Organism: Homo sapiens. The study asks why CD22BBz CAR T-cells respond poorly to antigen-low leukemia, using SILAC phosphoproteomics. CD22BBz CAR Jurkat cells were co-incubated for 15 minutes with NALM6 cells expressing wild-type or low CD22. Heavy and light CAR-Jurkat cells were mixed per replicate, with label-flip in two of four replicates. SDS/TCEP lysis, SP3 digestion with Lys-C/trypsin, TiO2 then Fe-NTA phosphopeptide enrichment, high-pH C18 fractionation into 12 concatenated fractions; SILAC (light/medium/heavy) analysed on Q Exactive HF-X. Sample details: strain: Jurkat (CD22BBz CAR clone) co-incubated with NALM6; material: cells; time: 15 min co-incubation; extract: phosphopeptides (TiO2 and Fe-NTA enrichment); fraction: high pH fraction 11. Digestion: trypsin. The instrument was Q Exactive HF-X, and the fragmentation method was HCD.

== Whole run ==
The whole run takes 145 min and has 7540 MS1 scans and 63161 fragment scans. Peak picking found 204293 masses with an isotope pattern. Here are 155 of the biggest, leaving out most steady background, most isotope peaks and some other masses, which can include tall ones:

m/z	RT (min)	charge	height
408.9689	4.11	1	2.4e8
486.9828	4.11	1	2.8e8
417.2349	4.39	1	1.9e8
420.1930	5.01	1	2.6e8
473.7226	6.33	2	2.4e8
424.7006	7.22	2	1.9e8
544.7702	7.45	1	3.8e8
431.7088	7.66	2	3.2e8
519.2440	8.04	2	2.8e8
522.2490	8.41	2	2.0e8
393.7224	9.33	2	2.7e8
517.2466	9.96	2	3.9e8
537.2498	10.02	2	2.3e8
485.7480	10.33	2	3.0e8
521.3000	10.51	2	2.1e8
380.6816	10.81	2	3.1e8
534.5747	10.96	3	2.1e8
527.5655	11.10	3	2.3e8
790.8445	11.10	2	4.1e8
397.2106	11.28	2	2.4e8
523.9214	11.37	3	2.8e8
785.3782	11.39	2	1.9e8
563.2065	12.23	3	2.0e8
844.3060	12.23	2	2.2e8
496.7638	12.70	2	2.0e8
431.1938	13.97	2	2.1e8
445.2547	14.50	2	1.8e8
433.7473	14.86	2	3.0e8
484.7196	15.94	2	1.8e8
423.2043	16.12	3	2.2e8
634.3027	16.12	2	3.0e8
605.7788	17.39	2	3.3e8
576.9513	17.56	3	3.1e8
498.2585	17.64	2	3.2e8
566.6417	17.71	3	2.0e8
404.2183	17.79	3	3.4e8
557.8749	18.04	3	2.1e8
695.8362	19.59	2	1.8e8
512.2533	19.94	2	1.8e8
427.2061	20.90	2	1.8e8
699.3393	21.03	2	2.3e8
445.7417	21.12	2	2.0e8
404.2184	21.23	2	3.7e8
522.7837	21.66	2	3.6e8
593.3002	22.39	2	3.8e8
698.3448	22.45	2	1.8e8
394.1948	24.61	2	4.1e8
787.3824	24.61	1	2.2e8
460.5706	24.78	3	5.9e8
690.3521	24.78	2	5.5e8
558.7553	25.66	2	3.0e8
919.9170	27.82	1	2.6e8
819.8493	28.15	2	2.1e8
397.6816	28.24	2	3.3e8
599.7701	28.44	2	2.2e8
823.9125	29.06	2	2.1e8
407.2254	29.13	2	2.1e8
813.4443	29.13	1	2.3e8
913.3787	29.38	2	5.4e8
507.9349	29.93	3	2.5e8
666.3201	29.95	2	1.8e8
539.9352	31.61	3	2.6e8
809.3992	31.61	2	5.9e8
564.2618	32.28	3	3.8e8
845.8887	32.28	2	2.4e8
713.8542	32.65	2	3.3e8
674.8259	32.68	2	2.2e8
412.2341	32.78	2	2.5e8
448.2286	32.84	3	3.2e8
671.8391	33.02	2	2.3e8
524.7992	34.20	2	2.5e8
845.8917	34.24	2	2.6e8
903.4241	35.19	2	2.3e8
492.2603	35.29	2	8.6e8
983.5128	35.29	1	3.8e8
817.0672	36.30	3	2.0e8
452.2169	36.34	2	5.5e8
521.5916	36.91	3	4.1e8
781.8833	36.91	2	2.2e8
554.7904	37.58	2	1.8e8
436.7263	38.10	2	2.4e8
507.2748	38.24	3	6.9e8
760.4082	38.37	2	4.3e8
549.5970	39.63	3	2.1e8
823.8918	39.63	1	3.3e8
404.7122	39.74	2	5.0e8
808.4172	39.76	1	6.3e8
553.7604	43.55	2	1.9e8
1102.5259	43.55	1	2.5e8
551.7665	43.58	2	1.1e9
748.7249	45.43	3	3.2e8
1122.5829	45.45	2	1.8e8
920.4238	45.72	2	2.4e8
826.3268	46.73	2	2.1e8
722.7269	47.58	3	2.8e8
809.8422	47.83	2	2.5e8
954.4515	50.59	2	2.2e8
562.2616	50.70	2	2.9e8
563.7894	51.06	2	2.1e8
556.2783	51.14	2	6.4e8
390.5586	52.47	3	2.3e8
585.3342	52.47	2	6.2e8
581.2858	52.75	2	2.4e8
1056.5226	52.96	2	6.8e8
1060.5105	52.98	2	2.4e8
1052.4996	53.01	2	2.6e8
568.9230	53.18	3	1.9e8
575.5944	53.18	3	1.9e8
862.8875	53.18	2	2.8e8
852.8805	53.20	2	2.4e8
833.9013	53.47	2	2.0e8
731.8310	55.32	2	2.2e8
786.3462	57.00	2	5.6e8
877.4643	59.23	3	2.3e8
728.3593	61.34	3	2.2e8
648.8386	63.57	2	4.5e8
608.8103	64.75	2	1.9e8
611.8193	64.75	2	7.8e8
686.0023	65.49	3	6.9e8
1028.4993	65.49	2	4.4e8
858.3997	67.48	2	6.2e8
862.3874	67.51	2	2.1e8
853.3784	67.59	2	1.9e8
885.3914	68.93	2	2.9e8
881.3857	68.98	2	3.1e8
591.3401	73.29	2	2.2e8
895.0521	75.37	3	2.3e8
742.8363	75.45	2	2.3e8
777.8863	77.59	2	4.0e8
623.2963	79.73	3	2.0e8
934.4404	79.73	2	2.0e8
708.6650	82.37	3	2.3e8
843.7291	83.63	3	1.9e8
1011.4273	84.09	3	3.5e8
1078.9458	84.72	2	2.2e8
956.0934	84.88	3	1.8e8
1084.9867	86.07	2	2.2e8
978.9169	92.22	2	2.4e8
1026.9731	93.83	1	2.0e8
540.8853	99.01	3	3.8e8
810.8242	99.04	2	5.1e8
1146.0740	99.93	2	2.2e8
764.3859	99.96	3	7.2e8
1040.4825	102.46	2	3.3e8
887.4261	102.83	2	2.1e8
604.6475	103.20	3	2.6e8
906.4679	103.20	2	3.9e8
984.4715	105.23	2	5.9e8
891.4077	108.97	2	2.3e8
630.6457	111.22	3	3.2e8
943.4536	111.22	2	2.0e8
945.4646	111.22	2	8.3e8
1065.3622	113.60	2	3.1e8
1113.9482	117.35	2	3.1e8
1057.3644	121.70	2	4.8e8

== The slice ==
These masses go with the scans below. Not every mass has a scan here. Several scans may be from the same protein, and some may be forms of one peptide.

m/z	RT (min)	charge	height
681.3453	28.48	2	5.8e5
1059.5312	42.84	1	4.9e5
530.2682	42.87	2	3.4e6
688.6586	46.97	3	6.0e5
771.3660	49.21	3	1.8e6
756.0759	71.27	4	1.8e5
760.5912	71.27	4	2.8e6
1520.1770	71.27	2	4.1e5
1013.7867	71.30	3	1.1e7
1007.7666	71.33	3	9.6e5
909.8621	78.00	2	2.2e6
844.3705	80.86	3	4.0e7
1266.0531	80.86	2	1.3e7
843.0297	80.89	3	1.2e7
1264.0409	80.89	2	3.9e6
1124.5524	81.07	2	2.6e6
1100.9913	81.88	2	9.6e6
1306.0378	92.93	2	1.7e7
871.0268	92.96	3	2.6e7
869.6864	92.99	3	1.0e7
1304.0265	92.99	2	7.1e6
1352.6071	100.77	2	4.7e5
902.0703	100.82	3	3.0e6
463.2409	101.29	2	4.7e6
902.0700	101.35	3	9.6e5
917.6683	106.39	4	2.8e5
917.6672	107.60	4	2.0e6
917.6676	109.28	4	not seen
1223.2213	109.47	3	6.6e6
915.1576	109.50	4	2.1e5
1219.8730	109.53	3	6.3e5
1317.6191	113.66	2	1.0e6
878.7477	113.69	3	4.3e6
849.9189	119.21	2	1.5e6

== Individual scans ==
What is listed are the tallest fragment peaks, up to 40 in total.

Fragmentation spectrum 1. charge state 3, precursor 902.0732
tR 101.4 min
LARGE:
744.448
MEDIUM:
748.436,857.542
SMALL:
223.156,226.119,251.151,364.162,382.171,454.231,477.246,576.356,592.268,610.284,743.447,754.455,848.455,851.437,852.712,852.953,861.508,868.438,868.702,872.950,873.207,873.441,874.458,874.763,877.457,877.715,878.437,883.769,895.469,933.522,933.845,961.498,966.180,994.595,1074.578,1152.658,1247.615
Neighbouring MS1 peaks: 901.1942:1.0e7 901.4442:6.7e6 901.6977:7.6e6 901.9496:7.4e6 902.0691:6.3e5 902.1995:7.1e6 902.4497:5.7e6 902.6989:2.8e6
Candidate sequences:
1) S[Phospho]PGGSPGQS[Phospho]PPTGYSILSPAHFSGPR[Label:13C(6)] [doubtful, 25%]
2) S[Phospho]PGGS[Phospho]PGQSPPTGYSILSPAHFSGPR[Label:13C(6)] [doubtful, 20%]
3) SPGGS[Phospho]PGQS[Phospho]PPTGYSILSPAHFSGPR[Label:13C(6)] [doubtful, 10%]
4) something unlisted [tentative, 45%]
Protein: Headcase protein homolog (HECA, Q9UBI9), if the peptide is right
Fragment annotation, assuming the first: 874.458: y8, 895.469: y17 2+, 961.498: y9, 1074.578: y10

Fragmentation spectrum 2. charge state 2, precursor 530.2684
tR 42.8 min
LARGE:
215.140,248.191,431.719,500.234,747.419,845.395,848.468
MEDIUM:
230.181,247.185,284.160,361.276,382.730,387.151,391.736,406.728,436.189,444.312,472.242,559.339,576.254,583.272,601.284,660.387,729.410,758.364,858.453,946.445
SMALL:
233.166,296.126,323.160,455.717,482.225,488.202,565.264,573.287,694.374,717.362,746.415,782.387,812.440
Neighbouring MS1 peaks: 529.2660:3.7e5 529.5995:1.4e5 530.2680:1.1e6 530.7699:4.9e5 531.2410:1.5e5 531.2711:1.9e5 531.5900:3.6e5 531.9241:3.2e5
Candidate sequences:
1) LTSTDT[Phospho]IPK[Label:2H(4)] [fairly confident, 85%]
2) LTST[Phospho]DTIPK[Label:2H(4)] [doubtful, 10%]
Protein: Protein 4.1 (EPB41, P11171)
Fragment annotation, assuming the first: 215.140: b2, 230.181: y2-H2O, 248.191: y2, 284.160: b3-H2O, 361.276: y3, 444.312: y4-H3PO4, 500.234: b5-H2O, 559.339: y5-H3PO4, 601.284: b6-H3PO4, 660.387: y6-H3PO4, 747.419: y7-H3PO4, 758.364: y6, 845.395: y7, 848.468: y8-H3PO4, 946.445: y8

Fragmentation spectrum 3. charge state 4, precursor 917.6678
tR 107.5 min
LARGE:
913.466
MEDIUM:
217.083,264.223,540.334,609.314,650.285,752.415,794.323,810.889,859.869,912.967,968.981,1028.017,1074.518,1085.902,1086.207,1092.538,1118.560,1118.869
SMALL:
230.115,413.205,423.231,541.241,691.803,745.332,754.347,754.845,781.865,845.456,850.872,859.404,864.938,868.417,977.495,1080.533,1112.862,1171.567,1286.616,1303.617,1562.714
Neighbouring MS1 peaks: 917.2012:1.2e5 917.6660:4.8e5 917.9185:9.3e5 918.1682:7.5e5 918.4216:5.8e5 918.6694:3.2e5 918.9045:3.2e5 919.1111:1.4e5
Candidate sequences:
1) TDPS[Phospho]LDLHS[Phospho]LSSAETQPAQEELR[Label:13C(6)]EDPDFEIK[Label:2H(4)] [doubtful, 25%]
2) TDPS[Phospho]LDLHSLS[Phospho]SAETQPAQEELR[Label:13C(6)]EDPDFEIK[Label:2H(4)] [doubtful, 25%]
3) TDPSLDLHS[Phospho]LS[Phospho]SAETQPAQEELR[Label:13C(6)]EDPDFEIK[Label:2H(4)] [doubtful, 20%]
4) TDPS[Phospho]LDLHSLSS[Phospho]AETQPAQEELR[Label:13C(6)]EDPDFEIK[Label:2H(4)] [doubtful, 5%]
5) something unlisted [doubtful, 25%]
Protein: Protein 4.1 (EPB41, P11171), if the peptide is right
Fragment annotation, assuming the first: 217.083: b2, 230.115: internal TQ, 264.223: y2, 540.334: y4, 609.314: y15 3+, 752.415: y6, 864.938: y14 2+, 913.466: y15 2+, 968.981: y16-NH3 2+, 977.495: y16 2+, 1028.017: y17 2+, 1092.538: y18 2+, 1171.567: y20 2+

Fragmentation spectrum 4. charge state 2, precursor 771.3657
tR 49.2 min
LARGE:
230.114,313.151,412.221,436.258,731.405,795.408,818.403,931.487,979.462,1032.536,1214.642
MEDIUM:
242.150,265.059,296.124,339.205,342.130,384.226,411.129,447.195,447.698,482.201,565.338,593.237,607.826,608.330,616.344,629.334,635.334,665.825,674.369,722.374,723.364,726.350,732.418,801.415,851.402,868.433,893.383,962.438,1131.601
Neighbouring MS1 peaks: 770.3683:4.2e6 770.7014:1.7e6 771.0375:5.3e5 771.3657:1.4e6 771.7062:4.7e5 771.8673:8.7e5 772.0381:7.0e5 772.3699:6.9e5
Candidate sequences:
1) TQT[Phospho]VTISDNANAVK [fairly confident, 90%]
Protein: Protein 4.1 (EPB41, P11171)
Fragment annotation: 230.114: b2, 313.151: b3-H3PO4, 411.129: b3, 412.221: b4-H3PO4, 593.237: b5-H2O, 607.826: y12-H3PO4 2+, 608.330: y12-H3PO4 2+ isotope, 616.344: y6, 722.374: parent-H3PO4 2+, 818.403: y8, 931.487: y9, 1032.536: y10, 1131.601: y11, 1214.642: y12-H3PO4

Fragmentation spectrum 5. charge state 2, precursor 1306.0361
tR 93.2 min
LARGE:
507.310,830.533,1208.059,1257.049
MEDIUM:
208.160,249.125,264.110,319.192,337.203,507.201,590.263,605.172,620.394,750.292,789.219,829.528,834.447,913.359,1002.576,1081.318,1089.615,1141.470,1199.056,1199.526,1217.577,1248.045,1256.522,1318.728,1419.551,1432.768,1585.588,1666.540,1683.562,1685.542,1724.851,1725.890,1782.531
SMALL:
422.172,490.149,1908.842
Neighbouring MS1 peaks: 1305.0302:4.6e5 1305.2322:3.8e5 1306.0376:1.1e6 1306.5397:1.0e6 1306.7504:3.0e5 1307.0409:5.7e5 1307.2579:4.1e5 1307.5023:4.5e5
Candidate sequences:
1) HGS[Phospho]GADS[Phospho]DYENTQSGDPLLGLEGK[Label:2H(4)] [fairly confident, 95%]
Protein: ARF GTPase-activating protein GIT1 (GIT1, Q9Y2X7)
Fragment annotation: 208.160: y2, 264.110: b3-H3PO4, 319.192: y3-H2O, 337.203: y3, 490.149: b5, 507.201: b6-H3PO4, 507.310: y5, 605.172: b6, 620.394: y6, 789.219: b8-H3PO4, 830.533: y8, 1002.576: y10, 1081.318: b10-H3PO4, 1089.615: y11, 1257.049: parent-H3PO4 2+, 1318.728: y13, 1432.768: y14, 1683.562: b16-H3PO4

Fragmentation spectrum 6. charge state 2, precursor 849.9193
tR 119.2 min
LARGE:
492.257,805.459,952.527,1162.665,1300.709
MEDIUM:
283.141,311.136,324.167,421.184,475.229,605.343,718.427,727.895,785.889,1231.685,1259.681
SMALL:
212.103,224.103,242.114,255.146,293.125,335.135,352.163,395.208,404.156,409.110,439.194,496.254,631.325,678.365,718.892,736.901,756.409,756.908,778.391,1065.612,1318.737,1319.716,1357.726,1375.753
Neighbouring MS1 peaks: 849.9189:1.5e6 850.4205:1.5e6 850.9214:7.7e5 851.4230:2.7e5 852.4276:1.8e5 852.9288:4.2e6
Candidate sequences:
1) AGPGSS[Phospho]PLFSLLPGYR [fairly confident, 95%]
Protein: Nonsense-mediated mRNA decay factor SMG9 (SMG9, Q9H0W8)
Fragment annotation: 212.103: internal GPG, 224.103: internal PGS-H2O, 242.114: internal PGS, 255.146: a4, 283.141: b4, 352.163: b5-H2O, 395.208: y3, 409.110: internal PGSS[Phospho], 439.194: b6-H3PO4, 475.229: y4-NH3, 492.257: y4, 605.343: y5, 718.427: y6, 736.901: y14-H3PO4 2+, 785.889: y14 2+, 805.459: y7, 952.527: y8, 1065.612: y9, 1162.665: y10, 1231.685: y11-H3PO4, 1375.753: y13-H3PO4

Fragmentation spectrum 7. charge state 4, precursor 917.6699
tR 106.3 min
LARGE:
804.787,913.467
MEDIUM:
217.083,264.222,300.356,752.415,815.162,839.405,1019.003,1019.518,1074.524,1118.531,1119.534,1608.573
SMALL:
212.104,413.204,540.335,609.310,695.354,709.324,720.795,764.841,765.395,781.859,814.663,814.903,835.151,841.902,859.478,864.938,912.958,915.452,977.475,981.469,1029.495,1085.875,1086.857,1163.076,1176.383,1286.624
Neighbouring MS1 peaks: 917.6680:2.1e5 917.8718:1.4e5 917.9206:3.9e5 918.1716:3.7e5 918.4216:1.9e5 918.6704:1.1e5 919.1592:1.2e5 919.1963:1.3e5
Candidate sequences:
1) TDPS[Phospho]LDLHSLSSAET[Phospho]QPAQEELR[Label:13C(6)]EDPDFEIK[Label:2H(4)] [doubtful, 10%]
2) TDPS[Phospho]LDLHSLS[Phospho]SAETQPAQEELR[Label:13C(6)]EDPDFEIK[Label:2H(4)] [doubtful, 10%]
3) TDPS[Phospho]LDLHSLSS[Phospho]AETQPAQEELR[Label:13C(6)]EDPDFEIK[Label:2H(4)] [doubtful, 10%]
4) TDPS[Phospho]LDLHS[Phospho]LSSAETQPAQEELR[Label:13C(6)]EDPDFEIK[Label:2H(4)] [doubtful, 10%]
5) something unlisted [tentative, 60%]
Protein: Protein 4.1 (EPB41, P11171), if the peptide is right
Fragment annotation, assuming the first: 217.083: b2, 264.222: y2, 540.335: y4, 609.310: y15 3+, 752.415: y6, 765.395: y12 2+, 864.938: y14 2+, 913.467: y15 2+, 1019.003: y17-H3PO4 2+

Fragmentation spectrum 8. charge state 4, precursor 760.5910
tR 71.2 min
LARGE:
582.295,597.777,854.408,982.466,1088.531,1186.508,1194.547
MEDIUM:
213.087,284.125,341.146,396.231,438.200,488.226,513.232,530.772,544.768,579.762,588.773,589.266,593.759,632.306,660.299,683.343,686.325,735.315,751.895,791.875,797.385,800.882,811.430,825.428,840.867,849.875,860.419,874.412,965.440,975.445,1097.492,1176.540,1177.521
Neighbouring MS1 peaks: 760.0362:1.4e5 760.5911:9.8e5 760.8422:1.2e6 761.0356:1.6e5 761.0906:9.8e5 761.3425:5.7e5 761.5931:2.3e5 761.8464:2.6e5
Candidate sequences:
1) R[Label:13C(6)]EDS[Phospho]R[Label:13C(6)]GS[Phospho]LIPEGATGFPDQGNTGENTR[Label:13C(6)] [fairly confident, 90%]
Protein: Dedicator of cytokinesis protein 11 (DOCK11, Q5JSL3)
Fragment annotation: 213.087: internal PD, 284.125: internal PEG, 341.146: internal PDQ, 396.231: y3, 488.226: b8-H3PO4 2+, 513.232: internal PEGATG, 544.768: b9-H3PO4 2+, 582.295: y5, 588.773: y11-H2O 2+, 589.266: y11-NH3 2+, 593.759: b9 2+, 597.777: y11 2+, 683.343: y6, 686.325: b12-H3PO4 2+, 735.315: b12 2+, 797.385: y7, 800.882: b15-H3PO4 2+, 840.867: b15-H2O 2+, 849.875: b15 2+, 854.408: y8, 874.412: b16-H3PO4 2+, 965.440: y9-NH3, 975.445: b8-H3PO4, 982.466: y9, 1088.531: b9-H3PO4, 1097.492: y10, 1176.540: y11-H2O, 1177.521: y11-NH3, 1186.508: b9, 1194.547: y11

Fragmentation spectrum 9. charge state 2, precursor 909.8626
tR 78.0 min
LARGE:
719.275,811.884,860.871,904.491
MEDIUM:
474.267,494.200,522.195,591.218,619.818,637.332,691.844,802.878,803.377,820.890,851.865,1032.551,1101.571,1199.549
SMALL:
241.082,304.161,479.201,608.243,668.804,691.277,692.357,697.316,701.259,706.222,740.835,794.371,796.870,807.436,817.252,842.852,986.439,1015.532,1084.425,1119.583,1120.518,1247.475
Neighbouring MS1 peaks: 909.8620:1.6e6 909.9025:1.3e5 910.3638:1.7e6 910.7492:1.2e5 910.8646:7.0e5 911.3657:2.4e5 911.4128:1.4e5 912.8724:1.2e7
Candidate sequences:
1) [Acetyl]-S[Phospho]ESGHS[Phospho]QPGLYGIER [confident, 99%]
Protein: Nonsense-mediated mRNA decay factor SMG9 (SMG9, Q9H0W8)
Fragment annotation: 241.082: b2-H3PO4, 304.161: y2, 474.267: y4, 522.195: b5-H3PO4, 619.818: y11-H3PO4 2+, 637.332: y5, 668.804: y11 2+, 691.844: y13-H3PO4 2+, 697.316: y12 2+, 740.835: y13 2+, 807.436: y7, 817.252: b7-H3PO4, 860.871: parent-H3PO4 2+, 904.491: y8, 1015.532: y9-NH3, 1032.551: y9, 1101.571: y10-H3PO4, 1199.549: y10, 1247.475: b11-H3PO4

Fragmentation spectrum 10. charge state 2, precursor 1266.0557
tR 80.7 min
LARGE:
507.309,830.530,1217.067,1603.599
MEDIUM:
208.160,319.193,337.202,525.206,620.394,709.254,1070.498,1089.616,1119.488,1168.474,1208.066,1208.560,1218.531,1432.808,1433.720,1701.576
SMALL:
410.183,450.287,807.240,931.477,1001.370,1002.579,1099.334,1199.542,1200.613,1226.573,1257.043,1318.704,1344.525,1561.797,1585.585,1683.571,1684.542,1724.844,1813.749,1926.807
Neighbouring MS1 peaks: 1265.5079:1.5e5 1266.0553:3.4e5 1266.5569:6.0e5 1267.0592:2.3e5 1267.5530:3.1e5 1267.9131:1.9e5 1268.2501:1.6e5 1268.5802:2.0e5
Compared with scan 5, the neutral mass is about 79.96 Da lighter. The peaks in common include that scan's y2, y3, y5, y6, y8, y10, y11 and y13. Shifted by that mass: scan 5's b5 to 410.183, b6 to 525.206.
Candidate sequences:
1) HGSGADS[Phospho]DYENTQSGDPLLGLEGK[Label:2H(4)] [confident, 99%]
Protein: ARF GTPase-activating protein GIT1 (GIT1, Q9Y2X7)
Fragment annotation: 208.160: y2, 319.193: y3-H2O, 337.202: y3, 410.183: b5, 450.287: y4, 507.309: y5, 525.206: b6, 620.394: y6, 709.254: b8-H3PO4, 807.240: b8, 830.530: y8, 1001.370: b10-H3PO4, 1002.579: y10, 1089.616: y11, 1099.334: b10, 1217.067: parent-H3PO4 2+, 1257.043: parent-H2O 2+, 1318.704: y13, 1344.525: b13-H3PO4, 1561.797: y15, 1603.599: b16-H3PO4, 1683.571: b16-H2O, 1684.542: b16-NH3, 1701.576: b16, 1724.844: y16, 1813.749: b18-H3PO4, 1926.807: b19-H3PO4

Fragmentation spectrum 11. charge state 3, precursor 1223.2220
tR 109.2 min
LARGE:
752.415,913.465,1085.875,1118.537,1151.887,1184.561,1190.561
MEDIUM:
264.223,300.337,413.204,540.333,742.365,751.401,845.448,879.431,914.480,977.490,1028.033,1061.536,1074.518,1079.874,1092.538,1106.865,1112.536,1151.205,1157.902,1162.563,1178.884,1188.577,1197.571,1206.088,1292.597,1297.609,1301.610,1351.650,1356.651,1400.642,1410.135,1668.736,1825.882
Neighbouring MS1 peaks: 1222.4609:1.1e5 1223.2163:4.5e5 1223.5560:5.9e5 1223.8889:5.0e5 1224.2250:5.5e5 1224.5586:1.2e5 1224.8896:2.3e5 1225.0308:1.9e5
Candidate sequences:
1) TDPSLDLHS[Phospho]LSS[Phospho]AETQPAQEELR[Label:13C(6)]EDPDFEIK[Label:2H(4)] [tentative, 45%]
2) TDPSLDLHS[Phospho]LS[Phospho]SAETQPAQEELR[Label:13C(6)]EDPDFEIK[Label:2H(4)] [doubtful, 15%]
3) T[Phospho]DPSLDLHSLSS[Phospho]AETQPAQEELR[Label:13C(6)]EDPDFEIK[Label:2H(4)] [doubtful, 5%]
4) TDPS[Phospho]LDLHSLSS[Phospho]AETQPAQEELR[Label:13C(6)]EDPDFEIK[Label:2H(4)] [doubtful, 5%]
5) something unlisted [doubtful, 30%]
Protein: Protein 4.1 (EPB41, P11171), if the peptide is right
Fragment annotation, assuming the first: 264.223: y2, 413.204: internal DPSL, 540.333: y4, 742.365: b7, 752.415: y6, 879.431: b8, 913.465: y15 2+, 977.490: y16 2+, 1028.033: y17 2+, 1061.536: b10-H3PO4, 1092.538: y18 2+, 1162.563: y20-H3PO4 2+, 1190.561: parent-H3PO4 3+, 1206.088: y21-H3PO4 2+, 1668.736: y28-H2O 2+

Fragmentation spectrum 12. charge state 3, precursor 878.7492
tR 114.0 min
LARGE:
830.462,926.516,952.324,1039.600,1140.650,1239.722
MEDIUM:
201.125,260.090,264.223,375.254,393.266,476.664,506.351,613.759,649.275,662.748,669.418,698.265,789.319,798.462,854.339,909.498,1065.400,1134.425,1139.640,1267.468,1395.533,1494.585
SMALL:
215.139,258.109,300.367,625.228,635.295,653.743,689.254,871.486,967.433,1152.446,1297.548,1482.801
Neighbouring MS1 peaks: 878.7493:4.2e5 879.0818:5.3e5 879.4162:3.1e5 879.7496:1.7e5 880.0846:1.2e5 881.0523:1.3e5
Candidate sequences:
1) AR[Label:13C(6)]SM[Oxidation]DS[Phospho]SDLSDGAVTLQEYLELK[Label:2H(4)] [tentative, 40%]
2) AR[Label:13C(6)]S[Phospho]M[Oxidation]DSSDLSDGAVTLQEYLELK[Label:2H(4)] [doubtful, 35%]
3) AR[Label:13C(6)]SM[Oxidation]DSS[Phospho]DLSDGAVTLQEYLELK[Label:2H(4)] [doubtful, 20%]
Protein: ARF GTPase-activating protein GIT1 (GIT1, Q9Y2X7)
Fragment annotation, assuming the first: 201.125: internal LS, 215.139: internal TL, 258.109: internal QE, 260.090: internal SDG, 264.223: y2, 375.254: y3-H2O, 393.266: y3, 476.664: b8 2+, 506.351: y4, 613.759: b12-H3PO4 2+, 625.228: b11-H2O 2+, 649.275: b13-H3PO4 2+, 653.743: b12-H2O 2+, 662.748: b12 2+, 669.418: y5, 689.254: b13-H2O 2+, 698.265: b13 2+, 789.319: b15-H2O 2+, 798.462: y6, 854.339: b8-H3PO4, 909.498: y7-NH3, 926.516: y7, 952.324: b8, 967.433: b9-H3PO4, 1039.600: y8, 1065.400: b9, 1134.425: b10-H2O, 1140.650: y9, 1152.446: b10, 1239.722: y10, 1267.468: b11, 1297.548: b13-H3PO4, 1395.533: b13, 1482.801: y13, 1494.585: b14

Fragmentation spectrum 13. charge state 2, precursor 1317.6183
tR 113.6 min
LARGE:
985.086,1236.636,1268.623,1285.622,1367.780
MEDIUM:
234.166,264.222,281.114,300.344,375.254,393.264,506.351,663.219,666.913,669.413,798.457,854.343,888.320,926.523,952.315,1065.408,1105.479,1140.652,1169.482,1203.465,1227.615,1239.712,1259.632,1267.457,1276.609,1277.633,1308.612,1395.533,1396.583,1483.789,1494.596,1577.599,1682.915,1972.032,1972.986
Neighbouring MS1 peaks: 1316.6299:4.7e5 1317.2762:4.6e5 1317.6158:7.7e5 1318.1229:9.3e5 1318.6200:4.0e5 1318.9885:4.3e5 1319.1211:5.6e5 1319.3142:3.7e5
Candidate sequences:
1) AR[Label:13C(6)]S[Phospho]M[Oxidation]DSSDLSDGAVTLQEYLELK[Label:2H(4)] [leaning, 80%]
2) AR[Label:13C(6)]SM[Oxidation]DS[Phospho]SDLSDGAVTLQEYLELK[Label:2H(4)] [doubtful, 15%]
3) AR[Label:13C(6)]SM[Oxidation]DSS[Phospho]DLSDGAVTLQEYLELK[Label:2H(4)] [doubtful, 5%]
Protein: ARF GTPase-activating protein GIT1 (GIT1, Q9Y2X7)
Fragment annotation, assuming the first: 234.166: b2, 264.222: y2, 375.254: y3-H2O, 393.264: y3, 506.351: y4, 663.219: b5, 669.413: y5, 798.457: y6, 854.343: b8-H3PO4, 888.320: b8-CH4SO, 926.523: y7, 952.315: b8, 1065.408: b9, 1140.652: y9, 1169.482: b11-H3PO4, 1203.465: b11-CH4SO, 1239.712: y10, 1267.457: b11, 1268.623: parent-H3PO4 2+, 1285.622: parent-CH4SO 2+, 1308.612: parent-H2O 2+, 1367.780: y12, 1395.533: b13, 1396.583: b14-H3PO4, 1494.596: b14, 1577.599: b15-H2O, 1682.915: y15, 1972.032: y18

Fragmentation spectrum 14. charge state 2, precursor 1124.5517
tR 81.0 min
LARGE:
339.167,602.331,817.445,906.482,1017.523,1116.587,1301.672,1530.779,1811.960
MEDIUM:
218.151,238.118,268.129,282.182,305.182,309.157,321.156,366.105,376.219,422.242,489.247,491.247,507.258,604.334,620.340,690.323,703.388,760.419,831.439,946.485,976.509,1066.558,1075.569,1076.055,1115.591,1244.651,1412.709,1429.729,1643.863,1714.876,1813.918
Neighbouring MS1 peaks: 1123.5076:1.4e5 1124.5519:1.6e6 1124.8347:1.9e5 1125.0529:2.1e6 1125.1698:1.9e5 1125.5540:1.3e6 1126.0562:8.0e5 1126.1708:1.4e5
Candidate sequences:
1) PTS[Phospho]APAITQGQVAEGGVLDASAK [fairly confident, 85%]
2) PT[Phospho]SAPAITQGQVAEGGVLDASAK [doubtful, 15%]
Protein: Protein 4.1 (EPB41, P11171)
Fragment annotation, assuming the first: 218.151: y2, 268.129: b3-H3PO4, 282.182: internal PAI, 305.182: y3, 339.167: b4-H3PO4, 366.105: b3, 376.219: y4, 491.247: y5, 507.258: b6-H3PO4, 604.334: y6, 620.340: b7-H3PO4, 760.419: y8, 817.445: y9, 906.482: y19 2+, 946.485: y10, 976.509: y21-H3PO4 2+, 1017.523: y11, 1075.569: parent-H3PO4 2+, 1116.587: y12, 1244.651: y13, 1301.672: y14, 1412.709: y15-NH3, 1429.729: y15, 1530.779: y16, 1643.863: y17, 1811.960: y19

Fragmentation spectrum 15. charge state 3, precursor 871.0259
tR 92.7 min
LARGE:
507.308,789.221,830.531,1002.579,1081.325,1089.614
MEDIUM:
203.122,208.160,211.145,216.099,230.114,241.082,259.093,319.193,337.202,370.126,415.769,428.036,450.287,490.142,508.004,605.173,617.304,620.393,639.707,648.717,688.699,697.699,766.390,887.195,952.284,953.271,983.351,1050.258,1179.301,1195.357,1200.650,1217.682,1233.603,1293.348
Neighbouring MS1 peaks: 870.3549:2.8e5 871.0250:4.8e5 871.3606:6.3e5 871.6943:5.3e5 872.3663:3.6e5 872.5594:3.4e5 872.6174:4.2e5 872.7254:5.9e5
Same neutral mass as scan 5, in a different charge state and at about the same time. The peaks in common include that scan's b6, y2, y3, y5, y6, y8, y10 and y11.
Candidate sequences:
1) HGS[Phospho]GADS[Phospho]DYENTQSGDPLLGLEGK[Label:2H(4)] [confident, 99%]
Protein: ARF GTPase-activating protein GIT1 (GIT1, Q9Y2X7)
Fragment annotation: 208.160: y2, 211.145: internal PL, 216.099: internal NT, 230.114: internal TQ, 319.193: y3-H2O, 337.202: y3, 415.769: y8 2+, 450.287: y4, 490.142: b5, 507.308: y5, 605.173: b6, 620.393: y6, 648.717: b12-H3PO4 2+, 688.699: b12-H2O 2+, 697.699: b12 2+, 789.221: b8-H3PO4, 830.531: y8, 887.195: b8, 952.284: b9-H3PO4, 1002.579: y10, 1050.258: b9, 1081.325: b10-H3PO4, 1089.614: y11, 1179.301: b10, 1200.650: y12-NH3, 1293.348: b11

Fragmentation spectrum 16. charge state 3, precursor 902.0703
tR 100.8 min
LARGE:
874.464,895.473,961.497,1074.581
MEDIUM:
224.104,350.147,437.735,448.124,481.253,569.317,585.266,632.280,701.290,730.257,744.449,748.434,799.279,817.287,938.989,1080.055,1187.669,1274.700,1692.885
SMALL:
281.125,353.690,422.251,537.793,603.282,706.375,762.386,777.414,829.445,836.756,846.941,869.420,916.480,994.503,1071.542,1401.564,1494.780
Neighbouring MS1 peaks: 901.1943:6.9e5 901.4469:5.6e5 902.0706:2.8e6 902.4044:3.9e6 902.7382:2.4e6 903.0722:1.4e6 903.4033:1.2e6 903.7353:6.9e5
Candidate sequences:
1) S[Phospho]PGGS[Phospho]PGQSPPTGYSILSPAHFSGPR[Label:13C(6)] [confident, 99%]
Protein: Headcase protein homolog (HECA, Q9UBI9)
Fragment annotation: 224.104: b3-H3PO4, 281.125: b4-H3PO4, 353.690: y6 2+, 422.251: y4, 437.735: y8 2+, 448.124: b5-H3PO4, 481.253: y9 2+, 537.793: y10 2+, 569.317: y5, 603.282: internal PPTGYS, 706.375: y6, 730.257: b8-H3PO4, 777.414: y7, 817.287: b9-H3PO4, 846.941: y16 2+, 869.420: parent-H3PO4 3+, 874.464: y8, 895.473: y17 2+, 938.989: y18 2+, 961.497: y9, 994.503: y19-NH3 2+, 1071.542: y21-NH3 2+, 1074.581: y10, 1080.055: y21 2+, 1187.669: y11, 1274.700: y12, 1494.780: y14, 1692.885: y16

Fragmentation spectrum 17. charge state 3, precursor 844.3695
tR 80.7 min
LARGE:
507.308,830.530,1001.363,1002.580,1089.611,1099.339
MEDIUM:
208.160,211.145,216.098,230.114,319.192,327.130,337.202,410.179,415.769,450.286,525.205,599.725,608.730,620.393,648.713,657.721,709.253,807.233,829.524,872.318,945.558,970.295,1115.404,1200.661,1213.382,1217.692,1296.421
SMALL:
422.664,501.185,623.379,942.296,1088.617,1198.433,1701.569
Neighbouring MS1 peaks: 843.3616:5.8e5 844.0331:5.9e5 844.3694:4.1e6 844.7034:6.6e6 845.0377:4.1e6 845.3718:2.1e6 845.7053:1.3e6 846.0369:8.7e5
Same neutral mass as scan 10, in a different charge state and at about the same time. Recurring here: that scan's y2, y3, y4, y5, y6, y8, y10 and y11.
Candidate sequences:
1) HGSGADS[Phospho]DYENTQSGDPLLGLEGK[Label:2H(4)] [confident, 99%]
Protein: ARF GTPase-activating protein GIT1 (GIT1, Q9Y2X7)
Fragment annotation: 208.160: y2, 211.145: internal PL, 216.098: internal NT, 230.114: internal TQ, 319.192: y3-H2O, 337.202: y3, 410.179: b5, 415.769: y8 2+, 450.286: y4, 501.185: b10-H3PO4 2+, 507.308: y5, 525.205: b6, 608.730: b12-H3PO4 2+, 620.393: y6, 623.379: internal PLLGLE, 648.713: b12-H2O 2+, 657.721: b12 2+, 709.253: b8-H3PO4, 807.233: b8, 830.530: y8, 872.318: b9-H3PO4, 942.296: a9, 945.558: y9, 970.295: b9, 1001.363: b10-H3PO4, 1002.580: y10, 1089.611: y11, 1099.339: b10, 1115.404: b11-H3PO4, 1213.382: b11, 1296.421: b12-H2O, 1701.569: b16

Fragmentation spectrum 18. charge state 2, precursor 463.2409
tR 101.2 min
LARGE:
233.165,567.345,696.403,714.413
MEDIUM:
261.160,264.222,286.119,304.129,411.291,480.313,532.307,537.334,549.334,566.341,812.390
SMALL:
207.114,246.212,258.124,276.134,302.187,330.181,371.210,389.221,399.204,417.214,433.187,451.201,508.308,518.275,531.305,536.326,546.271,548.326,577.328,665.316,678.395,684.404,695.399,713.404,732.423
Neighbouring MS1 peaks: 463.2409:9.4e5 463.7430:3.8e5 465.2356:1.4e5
Candidate sequences:
1) LFSS[Phospho]FLK[Label:2H(4)] [leaning, 80%]
2) LFS[Phospho]SFLK[Label:2H(4)] [doubtful, 20%]
Protein: Protein 4.1 (EPB41, P11171)
Fragment annotation, assuming the first: 233.165: a2, 246.212: y2-H2O, 261.160: b2, 264.222: y2, 330.181: b3-H2O, 411.291: y3, 417.214: b4-H3PO4, 480.313: y4-H3PO4, 567.345: y5-H3PO4, 665.316: y5, 714.413: y6-H3PO4, 812.390: y6

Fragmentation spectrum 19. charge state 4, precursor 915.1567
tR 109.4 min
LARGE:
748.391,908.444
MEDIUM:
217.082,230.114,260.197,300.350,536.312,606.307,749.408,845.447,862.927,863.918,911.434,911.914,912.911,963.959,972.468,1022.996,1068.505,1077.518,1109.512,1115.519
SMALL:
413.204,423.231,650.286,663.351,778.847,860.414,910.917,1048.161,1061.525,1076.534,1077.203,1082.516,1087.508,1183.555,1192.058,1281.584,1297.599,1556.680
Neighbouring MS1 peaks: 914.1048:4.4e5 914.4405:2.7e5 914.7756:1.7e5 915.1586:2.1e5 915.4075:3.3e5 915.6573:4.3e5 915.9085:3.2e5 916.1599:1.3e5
Candidate sequences:
1) TDPS[Phospho]LDLHSLSS[Phospho]AETQPAQEELREDPDFEIK [doubtful, 20%]
2) TDPS[Phospho]LDLHSLS[Phospho]SAETQPAQEELREDPDFEIK [doubtful, 20%]
3) TDPSLDLHS[Phospho]LSS[Phospho]AETQPAQEELREDPDFEIK [doubtful, 15%]
4) TDPSLDLHS[Phospho]LS[Phospho]SAETQPAQEELREDPDFEIK [doubtful, 15%]
5) something unlisted [doubtful, 30%]
Protein: Protein 4.1 (EPB41, P11171), if the peptide is right
Fragment annotation, assuming the first: 217.082: b2, 230.114: internal TQ, 260.197: y2, 536.312: y4, 748.391: y6, 908.444: y15 2+, 963.959: y16-NH3 2+, 972.468: y16 2+, 1022.996: y17 2+, 1061.525: b10-H3PO4, 1087.508: y18 2+, 1297.599: y22-H2O 2+

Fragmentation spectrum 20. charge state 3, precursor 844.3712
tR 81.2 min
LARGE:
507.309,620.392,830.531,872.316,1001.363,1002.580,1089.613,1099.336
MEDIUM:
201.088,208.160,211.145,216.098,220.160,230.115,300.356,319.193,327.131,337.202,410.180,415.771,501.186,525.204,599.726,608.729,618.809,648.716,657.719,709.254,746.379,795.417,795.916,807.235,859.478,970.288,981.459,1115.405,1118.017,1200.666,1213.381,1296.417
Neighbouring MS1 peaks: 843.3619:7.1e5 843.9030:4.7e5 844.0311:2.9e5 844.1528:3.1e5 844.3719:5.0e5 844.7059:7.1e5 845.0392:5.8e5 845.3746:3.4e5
The same neutral mass as scan 10, in a different charge state and at about the same time. The peaks in common include scan 10's b10, y2, y3, y5, y6, y8, y10 and y11.
Candidate sequences:
1) HGSGADS[Phospho]DYENTQSGDPLLGLEGK[Label:2H(4)] [confident, 98%]
Protein: ARF GTPase-activating protein GIT1 (GIT1, Q9Y2X7)
Fragment annotation: 208.160: y2, 211.145: internal PL, 216.098: internal NT, 230.115: internal TQ, 319.193: y3-H2O, 337.202: y3, 410.180: b5, 415.771: y8 2+, 501.186: b10-H3PO4 2+, 507.309: y5, 525.204: b6, 608.729: b12-H3PO4 2+, 620.392: y6, 648.716: b12-H2O 2+, 657.719: b12 2+, 709.254: b8-H3PO4, 807.235: b8, 830.531: y8, 872.316: b9-H3PO4, 970.288: b9, 1001.363: b10-H3PO4, 1002.580: y10, 1089.613: y11, 1099.336: b10, 1115.405: b11-H3PO4, 1213.381: b11, 1296.417: b12-H2O

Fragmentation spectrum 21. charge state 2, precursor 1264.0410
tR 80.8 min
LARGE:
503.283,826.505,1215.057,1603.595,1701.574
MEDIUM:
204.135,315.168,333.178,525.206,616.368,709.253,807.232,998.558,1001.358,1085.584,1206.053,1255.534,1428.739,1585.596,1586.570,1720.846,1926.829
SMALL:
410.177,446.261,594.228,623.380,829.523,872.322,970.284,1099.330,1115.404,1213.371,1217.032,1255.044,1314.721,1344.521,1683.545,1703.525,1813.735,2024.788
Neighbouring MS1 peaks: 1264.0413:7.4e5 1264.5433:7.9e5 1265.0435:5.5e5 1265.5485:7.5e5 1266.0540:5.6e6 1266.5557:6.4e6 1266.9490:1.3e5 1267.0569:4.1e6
Relative to scan 17, the neutral mass is about 4.02 Da lighter. The peaks in common include scan 17's b5, b6, b8, b9, b10, b11 and b16. Shifted by that mass: scan 17's y2 to 204.135, y3 to 333.178, y4 to 446.261, y5 to 503.283, y6 to 616.368.
Candidate sequences:
1) HGSGADS[Phospho]DYENTQSGDPLLGLEGK [confident, 99%]
Protein: ARF GTPase-activating protein GIT1 (GIT1, Q9Y2X7)
Fragment annotation: 204.135: y2, 315.168: y3-H2O, 333.178: y3, 410.177: b5, 446.261: y4, 503.283: y5, 525.206: b6, 594.228: b7-H3PO4, 616.368: y6, 623.380: internal PLLGLE, 709.253: b8-H3PO4, 807.232: b8, 826.505: y8, 872.322: b9-H3PO4, 970.284: b9, 998.558: y10, 1001.358: b10-H3PO4, 1085.584: y11, 1099.330: b10, 1115.404: b11-H3PO4, 1213.371: b11, 1215.057: parent-H3PO4 2+, 1255.044: parent-H2O 2+, 1255.534: parent-NH3 2+, 1344.521: b13-H3PO4, 1428.739: y14, 1603.595: b16-H3PO4, 1683.545: b16-H2O, 1701.574: b16, 1720.846: y16, 1813.735: b18-H3PO4, 1926.829: b19-H3PO4, 2024.788: b19

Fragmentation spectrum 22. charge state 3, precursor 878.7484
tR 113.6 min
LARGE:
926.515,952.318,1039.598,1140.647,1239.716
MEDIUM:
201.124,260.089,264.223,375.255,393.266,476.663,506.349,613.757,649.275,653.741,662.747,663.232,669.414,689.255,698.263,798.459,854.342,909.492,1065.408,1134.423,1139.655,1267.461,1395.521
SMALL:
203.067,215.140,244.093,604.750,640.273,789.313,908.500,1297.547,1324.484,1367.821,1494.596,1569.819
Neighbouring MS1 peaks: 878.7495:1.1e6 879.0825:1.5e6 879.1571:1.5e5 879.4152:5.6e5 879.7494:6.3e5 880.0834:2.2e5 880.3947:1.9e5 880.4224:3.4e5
Candidate sequences:
1) AR[Label:13C(6)]S[Phospho]M[Oxidation]DSSDLSDGAVTLQEYLELK[Label:2H(4)] [leaning, 80%]
2) AR[Label:13C(6)]SM[Oxidation]DS[Phospho]SDLSDGAVTLQEYLELK[Label:2H(4)] [doubtful, 15%]
3) AR[Label:13C(6)]SM[Oxidation]DSS[Phospho]DLSDGAVTLQEYLELK[Label:2H(4)] [doubtful, 5%]
Protein: ARF GTPase-activating protein GIT1 (GIT1, Q9Y2X7)
Fragment annotation, assuming the first: 201.124: internal LS, 203.067: internal DS, 215.140: internal TL, 244.093: internal DGA, 260.089: internal SDG, 264.223: y2, 375.255: y3-H2O, 393.266: y3, 476.663: b8 2+, 506.349: y4, 613.757: b12-H3PO4 2+, 649.275: b13-H3PO4 2+, 653.741: b12-H2O 2+, 662.747: b12 2+, 663.232: b5, 669.414: y5, 689.255: b13-H2O 2+, 698.263: b13 2+, 789.313: b15-H2O 2+, 798.459: y6, 854.342: b8-H3PO4, 908.500: y7-H2O, 909.492: y7-NH3, 926.515: y7, 952.318: b8, 1039.598: y8, 1065.408: b9, 1134.423: b10-H2O, 1140.647: y9, 1239.716: y10, 1267.461: b11, 1297.547: b13-H3PO4, 1324.484: b12, 1395.521: b13, 1494.596: b14

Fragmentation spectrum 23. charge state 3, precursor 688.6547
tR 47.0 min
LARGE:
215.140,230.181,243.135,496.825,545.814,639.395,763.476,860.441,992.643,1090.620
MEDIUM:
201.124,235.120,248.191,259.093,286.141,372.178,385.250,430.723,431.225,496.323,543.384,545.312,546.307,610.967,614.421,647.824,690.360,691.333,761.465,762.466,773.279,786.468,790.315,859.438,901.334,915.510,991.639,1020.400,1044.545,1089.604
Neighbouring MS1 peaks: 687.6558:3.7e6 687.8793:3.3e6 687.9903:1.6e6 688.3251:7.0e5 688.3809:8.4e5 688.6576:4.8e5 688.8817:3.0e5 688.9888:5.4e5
Candidate sequences:
1) K[Label:2H(4)]PLSLAGDEETEC[Carbamidomethyl]QSS[Phospho]PK[Label:2H(4)] [leaning, 70%]
2) K[Label:2H(4)]PLSLAGDEETEC[Carbamidomethyl]QS[Phospho]SPK[Label:2H(4)] [doubtful, 20%]
Protein: tRNA 2'-phosphotransferase 1 (TRPT1, Q86TN4)
Fragment annotation, assuming the first: 230.181: b2, 248.191: y2, 543.384: b5, 614.421: b6, 773.279: y6-NH3, 786.468: b8, 790.315: y6, 901.334: y7-H2O, 915.510: b9, 1020.400: y8, 1044.545: b10

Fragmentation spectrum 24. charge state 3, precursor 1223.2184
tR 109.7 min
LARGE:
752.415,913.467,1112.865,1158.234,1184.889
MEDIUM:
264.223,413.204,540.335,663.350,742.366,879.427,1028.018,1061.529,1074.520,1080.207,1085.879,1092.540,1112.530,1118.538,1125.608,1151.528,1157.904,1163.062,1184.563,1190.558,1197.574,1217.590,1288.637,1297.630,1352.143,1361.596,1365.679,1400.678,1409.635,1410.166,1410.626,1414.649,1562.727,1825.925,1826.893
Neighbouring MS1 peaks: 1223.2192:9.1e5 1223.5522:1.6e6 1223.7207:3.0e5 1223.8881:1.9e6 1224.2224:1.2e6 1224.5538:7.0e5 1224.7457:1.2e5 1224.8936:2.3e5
Candidate sequences:
1) TDPSLDLHS[Phospho]LS[Phospho]SAETQPAQEELR[Label:13C(6)]EDPDFEIK[Label:2H(4)] [doubtful, 35%]
2) TDPSLDLHS[Phospho]LSS[Phospho]AETQPAQEELR[Label:13C(6)]EDPDFEIK[Label:2H(4)] [doubtful, 30%]
3) TDPSLDLHSLS[Phospho]S[Phospho]AETQPAQEELR[Label:13C(6)]EDPDFEIK[Label:2H(4)] [doubtful, 20%]
Protein: Protein 4.1 (EPB41, P11171)
Fragment annotation, assuming the first: 264.223: y2, 413.204: internal DPSL, 540.335: y4, 663.350: internal PSLDLH, 742.366: b7, 752.415: y6, 879.427: b8, 913.467: y15 2+, 1028.018: y17 2+, 1061.529: b10-H3PO4, 1092.540: y18 2+, 1163.062: y20-NH3 2+, 1190.558: parent-H3PO4 3+, 1409.635: b25-H3PO4 2+, 1414.649: y24-H3PO4 2+, 1825.925: y15

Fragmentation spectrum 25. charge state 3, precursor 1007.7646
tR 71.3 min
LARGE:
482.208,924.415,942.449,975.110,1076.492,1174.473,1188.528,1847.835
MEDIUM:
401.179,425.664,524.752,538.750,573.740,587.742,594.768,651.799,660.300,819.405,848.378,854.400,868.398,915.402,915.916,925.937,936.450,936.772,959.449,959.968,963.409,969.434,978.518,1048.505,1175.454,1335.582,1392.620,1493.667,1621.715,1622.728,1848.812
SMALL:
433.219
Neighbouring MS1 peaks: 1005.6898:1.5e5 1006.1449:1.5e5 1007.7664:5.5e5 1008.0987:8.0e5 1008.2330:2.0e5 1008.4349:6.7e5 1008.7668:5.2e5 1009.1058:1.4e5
Candidate sequences:
1) REDS[Phospho]RGS[Phospho]LIPEGATGFPDQGNTGENTR [fairly confident, 90%]
Protein: Dedicator of cytokinesis protein 11 (DOCK11, Q5JSL3)
Fragment annotation: 401.179: b3, 425.664: b7-H3PO4 2+, 482.208: b8-H3PO4 2+, 538.750: b9-H3PO4 2+, 587.742: b9 2+, 594.768: y11 2+, 651.799: b11-H3PO4 2+, 660.300: y6-NH3, 868.398: b16-H3PO4 2+, 915.402: y18-H2O 2+, 924.415: y18 2+, 963.409: b8-H3PO4, 975.110: parent-H3PO4 3+, 1076.492: b9-H3PO4, 1174.473: b9, 1188.528: y11, 1392.620: y13, 1493.667: y14, 1621.715: y16, 1622.728: y16 isotope, 1847.835: y18

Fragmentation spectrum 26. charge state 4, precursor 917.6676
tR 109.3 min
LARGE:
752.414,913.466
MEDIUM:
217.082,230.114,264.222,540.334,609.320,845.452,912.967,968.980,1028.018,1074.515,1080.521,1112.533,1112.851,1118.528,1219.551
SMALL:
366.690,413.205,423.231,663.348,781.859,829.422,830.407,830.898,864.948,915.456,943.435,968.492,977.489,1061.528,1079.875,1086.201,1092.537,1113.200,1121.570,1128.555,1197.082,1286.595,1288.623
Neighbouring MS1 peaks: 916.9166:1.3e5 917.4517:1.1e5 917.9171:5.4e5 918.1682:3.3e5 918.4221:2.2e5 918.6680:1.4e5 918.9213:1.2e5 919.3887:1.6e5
Candidate sequences:
1) TDPS[Phospho]LDLHSLSS[Phospho]AETQPAQEELR[Label:13C(6)]EDPDFEIK[Label:2H(4)] [doubtful, 20%]
2) TDPS[Phospho]LDLHSLS[Phospho]SAETQPAQEELR[Label:13C(6)]EDPDFEIK[Label:2H(4)] [doubtful, 20%]
3) TDPSLDLHS[Phospho]LSS[Phospho]AETQPAQEELR[Label:13C(6)]EDPDFEIK[Label:2H(4)] [doubtful, 20%]
4) TDPSLDLHS[Phospho]LS[Phospho]SAETQPAQEELR[Label:13C(6)]EDPDFEIK[Label:2H(4)] [doubtful, 15%]
5) something unlisted [doubtful, 25%]
Protein: Protein 4.1 (EPB41, P11171), if the peptide is right
Fragment annotation, assuming the first: 217.082: b2, 230.114: internal TQ, 264.222: y2, 540.334: y4, 609.320: y15 3+, 752.414: y6, 829.422: y13 2+, 864.948: y14 2+, 913.466: y15 2+, 968.492: y16-H2O 2+, 968.980: y16-NH3 2+, 977.489: y16 2+, 1028.018: y17 2+, 1061.528: b10-H3PO4, 1092.537: y18 2+

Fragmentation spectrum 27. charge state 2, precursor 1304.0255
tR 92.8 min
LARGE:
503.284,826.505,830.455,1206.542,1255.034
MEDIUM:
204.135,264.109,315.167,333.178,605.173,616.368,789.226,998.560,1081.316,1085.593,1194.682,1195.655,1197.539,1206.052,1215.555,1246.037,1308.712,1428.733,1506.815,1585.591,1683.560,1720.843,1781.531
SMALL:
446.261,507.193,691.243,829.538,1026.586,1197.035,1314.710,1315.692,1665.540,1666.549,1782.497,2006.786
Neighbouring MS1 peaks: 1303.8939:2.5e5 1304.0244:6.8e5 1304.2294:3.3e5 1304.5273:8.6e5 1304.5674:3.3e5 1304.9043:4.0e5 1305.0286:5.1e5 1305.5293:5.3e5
Compared with scan 21, the neutral mass is about 79.97 Da heavier. The peaks in common include scan 21's y4, y5, y6, y8, y10, y11, y14 and y16. Shifted by that mass: scan 21's b6 to 605.173, b16 to 1781.531.
Candidate sequences:
1) HGS[Phospho]GADS[Phospho]DYENTQSGDPLLGLEGK [confident, 98%]
Protein: ARF GTPase-activating protein GIT1 (GIT1, Q9Y2X7)
Fragment annotation: 204.135: y2, 264.109: b3-H3PO4, 315.167: y3-H2O, 333.178: y3, 446.261: y4, 503.284: y5, 507.193: b6-H3PO4, 605.173: b6, 616.368: y6, 789.226: b8-H3PO4, 826.505: y8, 998.560: y10, 1085.593: y11, 1255.034: parent-H3PO4 2+, 1428.733: y14, 1683.560: b16-H3PO4, 1720.843: y16, 1781.531: b16, 2006.786: b19-H3PO4

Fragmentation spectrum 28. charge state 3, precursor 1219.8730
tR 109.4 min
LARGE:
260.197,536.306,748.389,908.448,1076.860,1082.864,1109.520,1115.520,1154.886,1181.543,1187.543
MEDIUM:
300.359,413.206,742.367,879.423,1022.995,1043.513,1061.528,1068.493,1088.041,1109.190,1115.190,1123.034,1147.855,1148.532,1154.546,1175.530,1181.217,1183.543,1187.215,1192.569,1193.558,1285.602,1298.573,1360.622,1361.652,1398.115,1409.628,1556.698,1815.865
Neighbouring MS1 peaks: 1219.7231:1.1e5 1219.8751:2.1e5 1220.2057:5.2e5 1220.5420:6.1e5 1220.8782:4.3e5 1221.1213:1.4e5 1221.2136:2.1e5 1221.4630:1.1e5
Candidate sequences:
1) TDPSLDLHS[Phospho]LSS[Phospho]AETQPAQEELREDPDFEIK [tentative, 40%]
2) TDPSLDLHS[Phospho]LS[Phospho]SAETQPAQEELREDPDFEIK [doubtful, 25%]
3) TDPSLDLHSLS[Phospho]S[Phospho]AETQPAQEELREDPDFEIK [doubtful, 20%]
Protein: Protein 4.1 (EPB41, P11171)
Fragment annotation, assuming the first: 260.197: y2, 413.206: internal DPSL, 536.306: y4, 742.367: b7, 748.389: y6, 879.423: b8, 908.448: y15 2+, 1022.995: y17 2+, 1061.528: b10-H3PO4, 1123.034: y19 2+, 1187.215: parent-H3PO4 3+, 1398.115: b24 2+, 1409.628: y24-H3PO4 2+, 1815.865: y15

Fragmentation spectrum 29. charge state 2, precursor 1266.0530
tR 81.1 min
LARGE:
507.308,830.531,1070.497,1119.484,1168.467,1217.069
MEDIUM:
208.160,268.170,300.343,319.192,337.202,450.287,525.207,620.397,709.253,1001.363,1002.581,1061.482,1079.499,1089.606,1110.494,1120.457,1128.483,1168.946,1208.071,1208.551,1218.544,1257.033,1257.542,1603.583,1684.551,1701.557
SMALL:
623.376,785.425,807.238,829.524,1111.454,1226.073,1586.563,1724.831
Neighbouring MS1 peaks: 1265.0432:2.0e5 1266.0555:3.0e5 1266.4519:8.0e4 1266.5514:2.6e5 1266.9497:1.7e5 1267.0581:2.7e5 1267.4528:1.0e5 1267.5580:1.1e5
Same neutral mass as scan 20, at another charge and at about the same time. Recurring here: that scan's b8, y2, y3, y5, y6, y8, y10 and y11.
Candidate sequences:
1) HGSGADS[Phospho]DYENTQSGDPLLGLEGK[Label:2H(4)] [fairly confident, 95%]
Protein: ARF GTPase-activating protein GIT1 (GIT1, Q9Y2X7)
Fragment annotation: 208.160: y2, 319.192: y3-H2O, 337.202: y3, 450.287: y4, 507.308: y5, 525.207: b6, 620.397: y6, 623.376: internal PLLGLE, 709.253: b8-H3PO4, 807.238: b8, 830.531: y8, 1001.363: b10-H3PO4, 1002.581: y10, 1061.482: y19 2+, 1089.606: y11, 1217.069: parent-H3PO4 2+, 1257.033: parent-H2O 2+, 1257.542: parent-NH3 2+, 1586.563: b15, 1603.583: b16-H3PO4, 1684.551: b16-NH3, 1701.557: b16

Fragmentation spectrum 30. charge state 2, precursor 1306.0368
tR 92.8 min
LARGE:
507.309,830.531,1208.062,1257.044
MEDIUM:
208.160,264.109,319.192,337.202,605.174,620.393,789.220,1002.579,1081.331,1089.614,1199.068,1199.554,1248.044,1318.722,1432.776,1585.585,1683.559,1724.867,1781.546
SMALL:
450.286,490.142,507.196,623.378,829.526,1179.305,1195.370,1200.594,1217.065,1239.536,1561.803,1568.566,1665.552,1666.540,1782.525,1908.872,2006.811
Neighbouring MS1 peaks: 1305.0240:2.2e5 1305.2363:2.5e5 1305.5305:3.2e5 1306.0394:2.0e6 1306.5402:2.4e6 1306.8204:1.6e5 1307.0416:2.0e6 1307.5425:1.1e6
Same precursor as scan 5 and at about the same time. Shared peaks include that scan's y2, y3, y5, y6, y8, y10, y11 and y13.
Candidate sequences:
1) HGS[Phospho]GADS[Phospho]DYENTQSGDPLLGLEGK[Label:2H(4)] [confident, 99%]
Protein: ARF GTPase-activating protein GIT1 (GIT1, Q9Y2X7)
Fragment annotation: 208.160: y2, 264.109: b3-H3PO4, 319.192: y3-H2O, 337.202: y3, 450.286: y4, 490.142: b5, 507.196: b6-H3PO4, 507.309: y5, 605.174: b6, 620.393: y6, 623.378: internal PLLGLE, 789.220: b8-H3PO4, 830.531: y8, 1002.579: y10, 1081.331: b10-H3PO4, 1089.614: y11, 1179.305: b10, 1195.370: b11-H3PO4, 1257.044: parent-H3PO4 2+, 1318.722: y13, 1561.803: y15, 1683.559: b16-H3PO4, 1724.867: y16, 1781.546: b16

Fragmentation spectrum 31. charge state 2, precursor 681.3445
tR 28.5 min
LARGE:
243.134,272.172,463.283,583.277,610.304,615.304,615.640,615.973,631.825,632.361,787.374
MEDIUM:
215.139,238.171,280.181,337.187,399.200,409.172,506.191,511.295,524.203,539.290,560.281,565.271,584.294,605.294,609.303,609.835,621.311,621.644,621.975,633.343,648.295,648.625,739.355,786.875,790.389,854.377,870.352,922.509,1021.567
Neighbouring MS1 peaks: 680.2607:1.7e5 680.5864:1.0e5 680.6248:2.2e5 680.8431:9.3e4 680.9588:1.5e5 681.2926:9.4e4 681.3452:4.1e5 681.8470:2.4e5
Candidate sequences:
1) IEVK[Label:2H(4)]EES[Phospho]PQSK[Label:2H(4)] [confident, 99%]
Protein: Protein 4.1 (EPB41, P11171)
Fragment annotation: 215.139: a2, 238.171: y2, 243.134: b2, 463.283: y4, 511.295: y9-H3PO4 2+, 560.281: y9 2+, 632.361: parent-H3PO4 2+, 790.389: y7-H3PO4, 870.352: y7-H2O, 922.509: y8-H3PO4, 1021.567: y9-H3PO4

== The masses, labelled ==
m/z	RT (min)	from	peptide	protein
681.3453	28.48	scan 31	IEVK[Label:2H(4)]EES[Phospho]PQSK[Label:2H(4)]	EPB41
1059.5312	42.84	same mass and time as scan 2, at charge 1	LTSTDT[Phospho]IPK[Label:2H(4)] (site uncertain)	EPB41
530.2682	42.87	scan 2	LTSTDT[Phospho]IPK[Label:2H(4)] (site uncertain)	EPB41
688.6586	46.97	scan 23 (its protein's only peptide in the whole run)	K[Label:2H(4)]PLSLAGDEETEC[Carbamidomethyl]QSS[Phospho]PK[Label:2H(4)] (site uncertain)	TRPT1 (rests on one peptide)
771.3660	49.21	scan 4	TQT[Phospho]VTISDNANAVK	EPB41
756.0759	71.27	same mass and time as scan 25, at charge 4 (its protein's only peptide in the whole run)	REDS[Phospho]RGS[Phospho]LIPEGATGFPDQGNTGENTR	DOCK11 (rests on one peptide)
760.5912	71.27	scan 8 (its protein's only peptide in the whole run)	R[Label:13C(6)]EDS[Phospho]R[Label:13C(6)]GS[Phospho]LIPEGATGFPDQGNTGENTR[Label:13C(6)]	DOCK11 (rests on one peptide)
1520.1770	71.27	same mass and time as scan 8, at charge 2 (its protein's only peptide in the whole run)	R[Label:13C(6)]EDS[Phospho]R[Label:13C(6)]GS[Phospho]LIPEGATGFPDQGNTGENTR[Label:13C(6)]	DOCK11 (rests on one peptide)
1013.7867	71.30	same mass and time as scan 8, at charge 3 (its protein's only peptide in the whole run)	R[Label:13C(6)]EDS[Phospho]R[Label:13C(6)]GS[Phospho]LIPEGATGFPDQGNTGENTR[Label:13C(6)]	DOCK11 (rests on one peptide)
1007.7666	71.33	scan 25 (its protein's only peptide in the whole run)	REDS[Phospho]RGS[Phospho]LIPEGATGFPDQGNTGENTR	DOCK11 (rests on one peptide)
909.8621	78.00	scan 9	[Acetyl]-S[Phospho]ESGHS[Phospho]QPGLYGIER	SMG9
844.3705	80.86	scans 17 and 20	HGSGADS[Phospho]DYENTQSGDPLLGLEGK[Label:2H(4)]	GIT1
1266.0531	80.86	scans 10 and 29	HGSGADS[Phospho]DYENTQSGDPLLGLEGK[Label:2H(4)]	GIT1
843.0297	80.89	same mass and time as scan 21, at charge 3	HGSGADS[Phospho]DYENTQSGDPLLGLEGK	GIT1
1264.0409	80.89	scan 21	HGSGADS[Phospho]DYENTQSGDPLLGLEGK	GIT1
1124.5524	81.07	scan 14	PTS[Phospho]APAITQGQVAEGGVLDASAK (site uncertain)	EPB41
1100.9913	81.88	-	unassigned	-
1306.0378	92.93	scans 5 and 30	HGS[Phospho]GADS[Phospho]DYENTQSGDPLLGLEGK[Label:2H(4)]	GIT1
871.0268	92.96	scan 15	HGS[Phospho]GADS[Phospho]DYENTQSGDPLLGLEGK[Label:2H(4)]	GIT1
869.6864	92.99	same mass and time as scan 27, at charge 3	HGS[Phospho]GADS[Phospho]DYENTQSGDPLLGLEGK	GIT1
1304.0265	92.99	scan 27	HGS[Phospho]GADS[Phospho]DYENTQSGDPLLGLEGK	GIT1
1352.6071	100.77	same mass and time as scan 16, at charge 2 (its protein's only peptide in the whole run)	S[Phospho]PGGS[Phospho]PGQSPPTGYSILSPAHFSGPR[Label:13C(6)]	HECA (rests on one peptide)
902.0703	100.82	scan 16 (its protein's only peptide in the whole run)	S[Phospho]PGGS[Phospho]PGQSPPTGYSILSPAHFSGPR[Label:13C(6)]	HECA (rests on one peptide)
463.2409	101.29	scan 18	LFSS[Phospho]FLK[Label:2H(4)] (site uncertain)	EPB41
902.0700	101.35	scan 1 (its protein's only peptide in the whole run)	S[Phospho]PGGSPGQS[Phospho]PPTGYSILSPAHFSGPR[Label:13C(6)] (only a guess)	HECA, if the peptide is right (rests on one peptide)
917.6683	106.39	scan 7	TDPS[Phospho]LDLHSLSSAET[Phospho]QPAQEELR[Label:13C(6)]EDPDFEIK[Label:2H(4)] (only a guess)	EPB41, if the peptide is right
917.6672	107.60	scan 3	TDPS[Phospho]LDLHS[Phospho]LSSAETQPAQEELR[Label:13C(6)]EDPDFEIK[Label:2H(4)] (only a guess)	EPB41, if the peptide is right
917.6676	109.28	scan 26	TDPS[Phospho]LDLHSLSS[Phospho]AETQPAQEELR[Label:13C(6)]EDPDFEIK[Label:2H(4)] (only a guess)	EPB41, if the peptide is right
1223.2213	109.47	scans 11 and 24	TDPSLDLHS[Phospho]LSS[Phospho]AETQPAQEELR[Label:13C(6)]EDPDFEIK[Label:2H(4)] (only a guess)	EPB41, if the peptide is right
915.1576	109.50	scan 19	TDPS[Phospho]LDLHSLSS[Phospho]AETQPAQEELREDPDFEIK (only a guess)	EPB41, if the peptide is right
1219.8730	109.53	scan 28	TDPSLDLHS[Phospho]LSS[Phospho]AETQPAQEELREDPDFEIK (site uncertain)	EPB41
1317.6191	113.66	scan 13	AR[Label:13C(6)]S[Phospho]M[Oxidation]DSSDLSDGAVTLQEYLELK[Label:2H(4)] (site uncertain)	GIT1
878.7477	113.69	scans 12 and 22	AR[Label:13C(6)]S[Phospho]M[Oxidation]DSSDLSDGAVTLQEYLELK[Label:2H(4)] (site uncertain)	GIT1
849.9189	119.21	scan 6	AGPGSS[Phospho]PLFSLLPGYR	SMG9

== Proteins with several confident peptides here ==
- Scans 2, 4, 14, 18, 24, 28 and 31: 6 peptides of Protein 4.1 (EPB41, P11171). These scans cover residues 82-88, 141-171, 182-192, 489-497, 558-580 and 734-747 of its 864 residues. Scans 3, 7, 11, 19 and 26 may belong here too.
- Scans 5, 10, 12, 13, 15, 17, 20, 21, 22, 27, 29 and 30: 2 peptides of ARF GTPase-activating protein GIT1 (GIT1, Q9Y2X7). These scans cover residues 408-430 and 590-613 of its 761 residues.
- Scans 6 and 9: 2 peptides of Nonsense-mediated mRNA decay factor SMG9 (SMG9, Q9H0W8). These scans cover residues 2-16 and 446-461 of its 520 residues.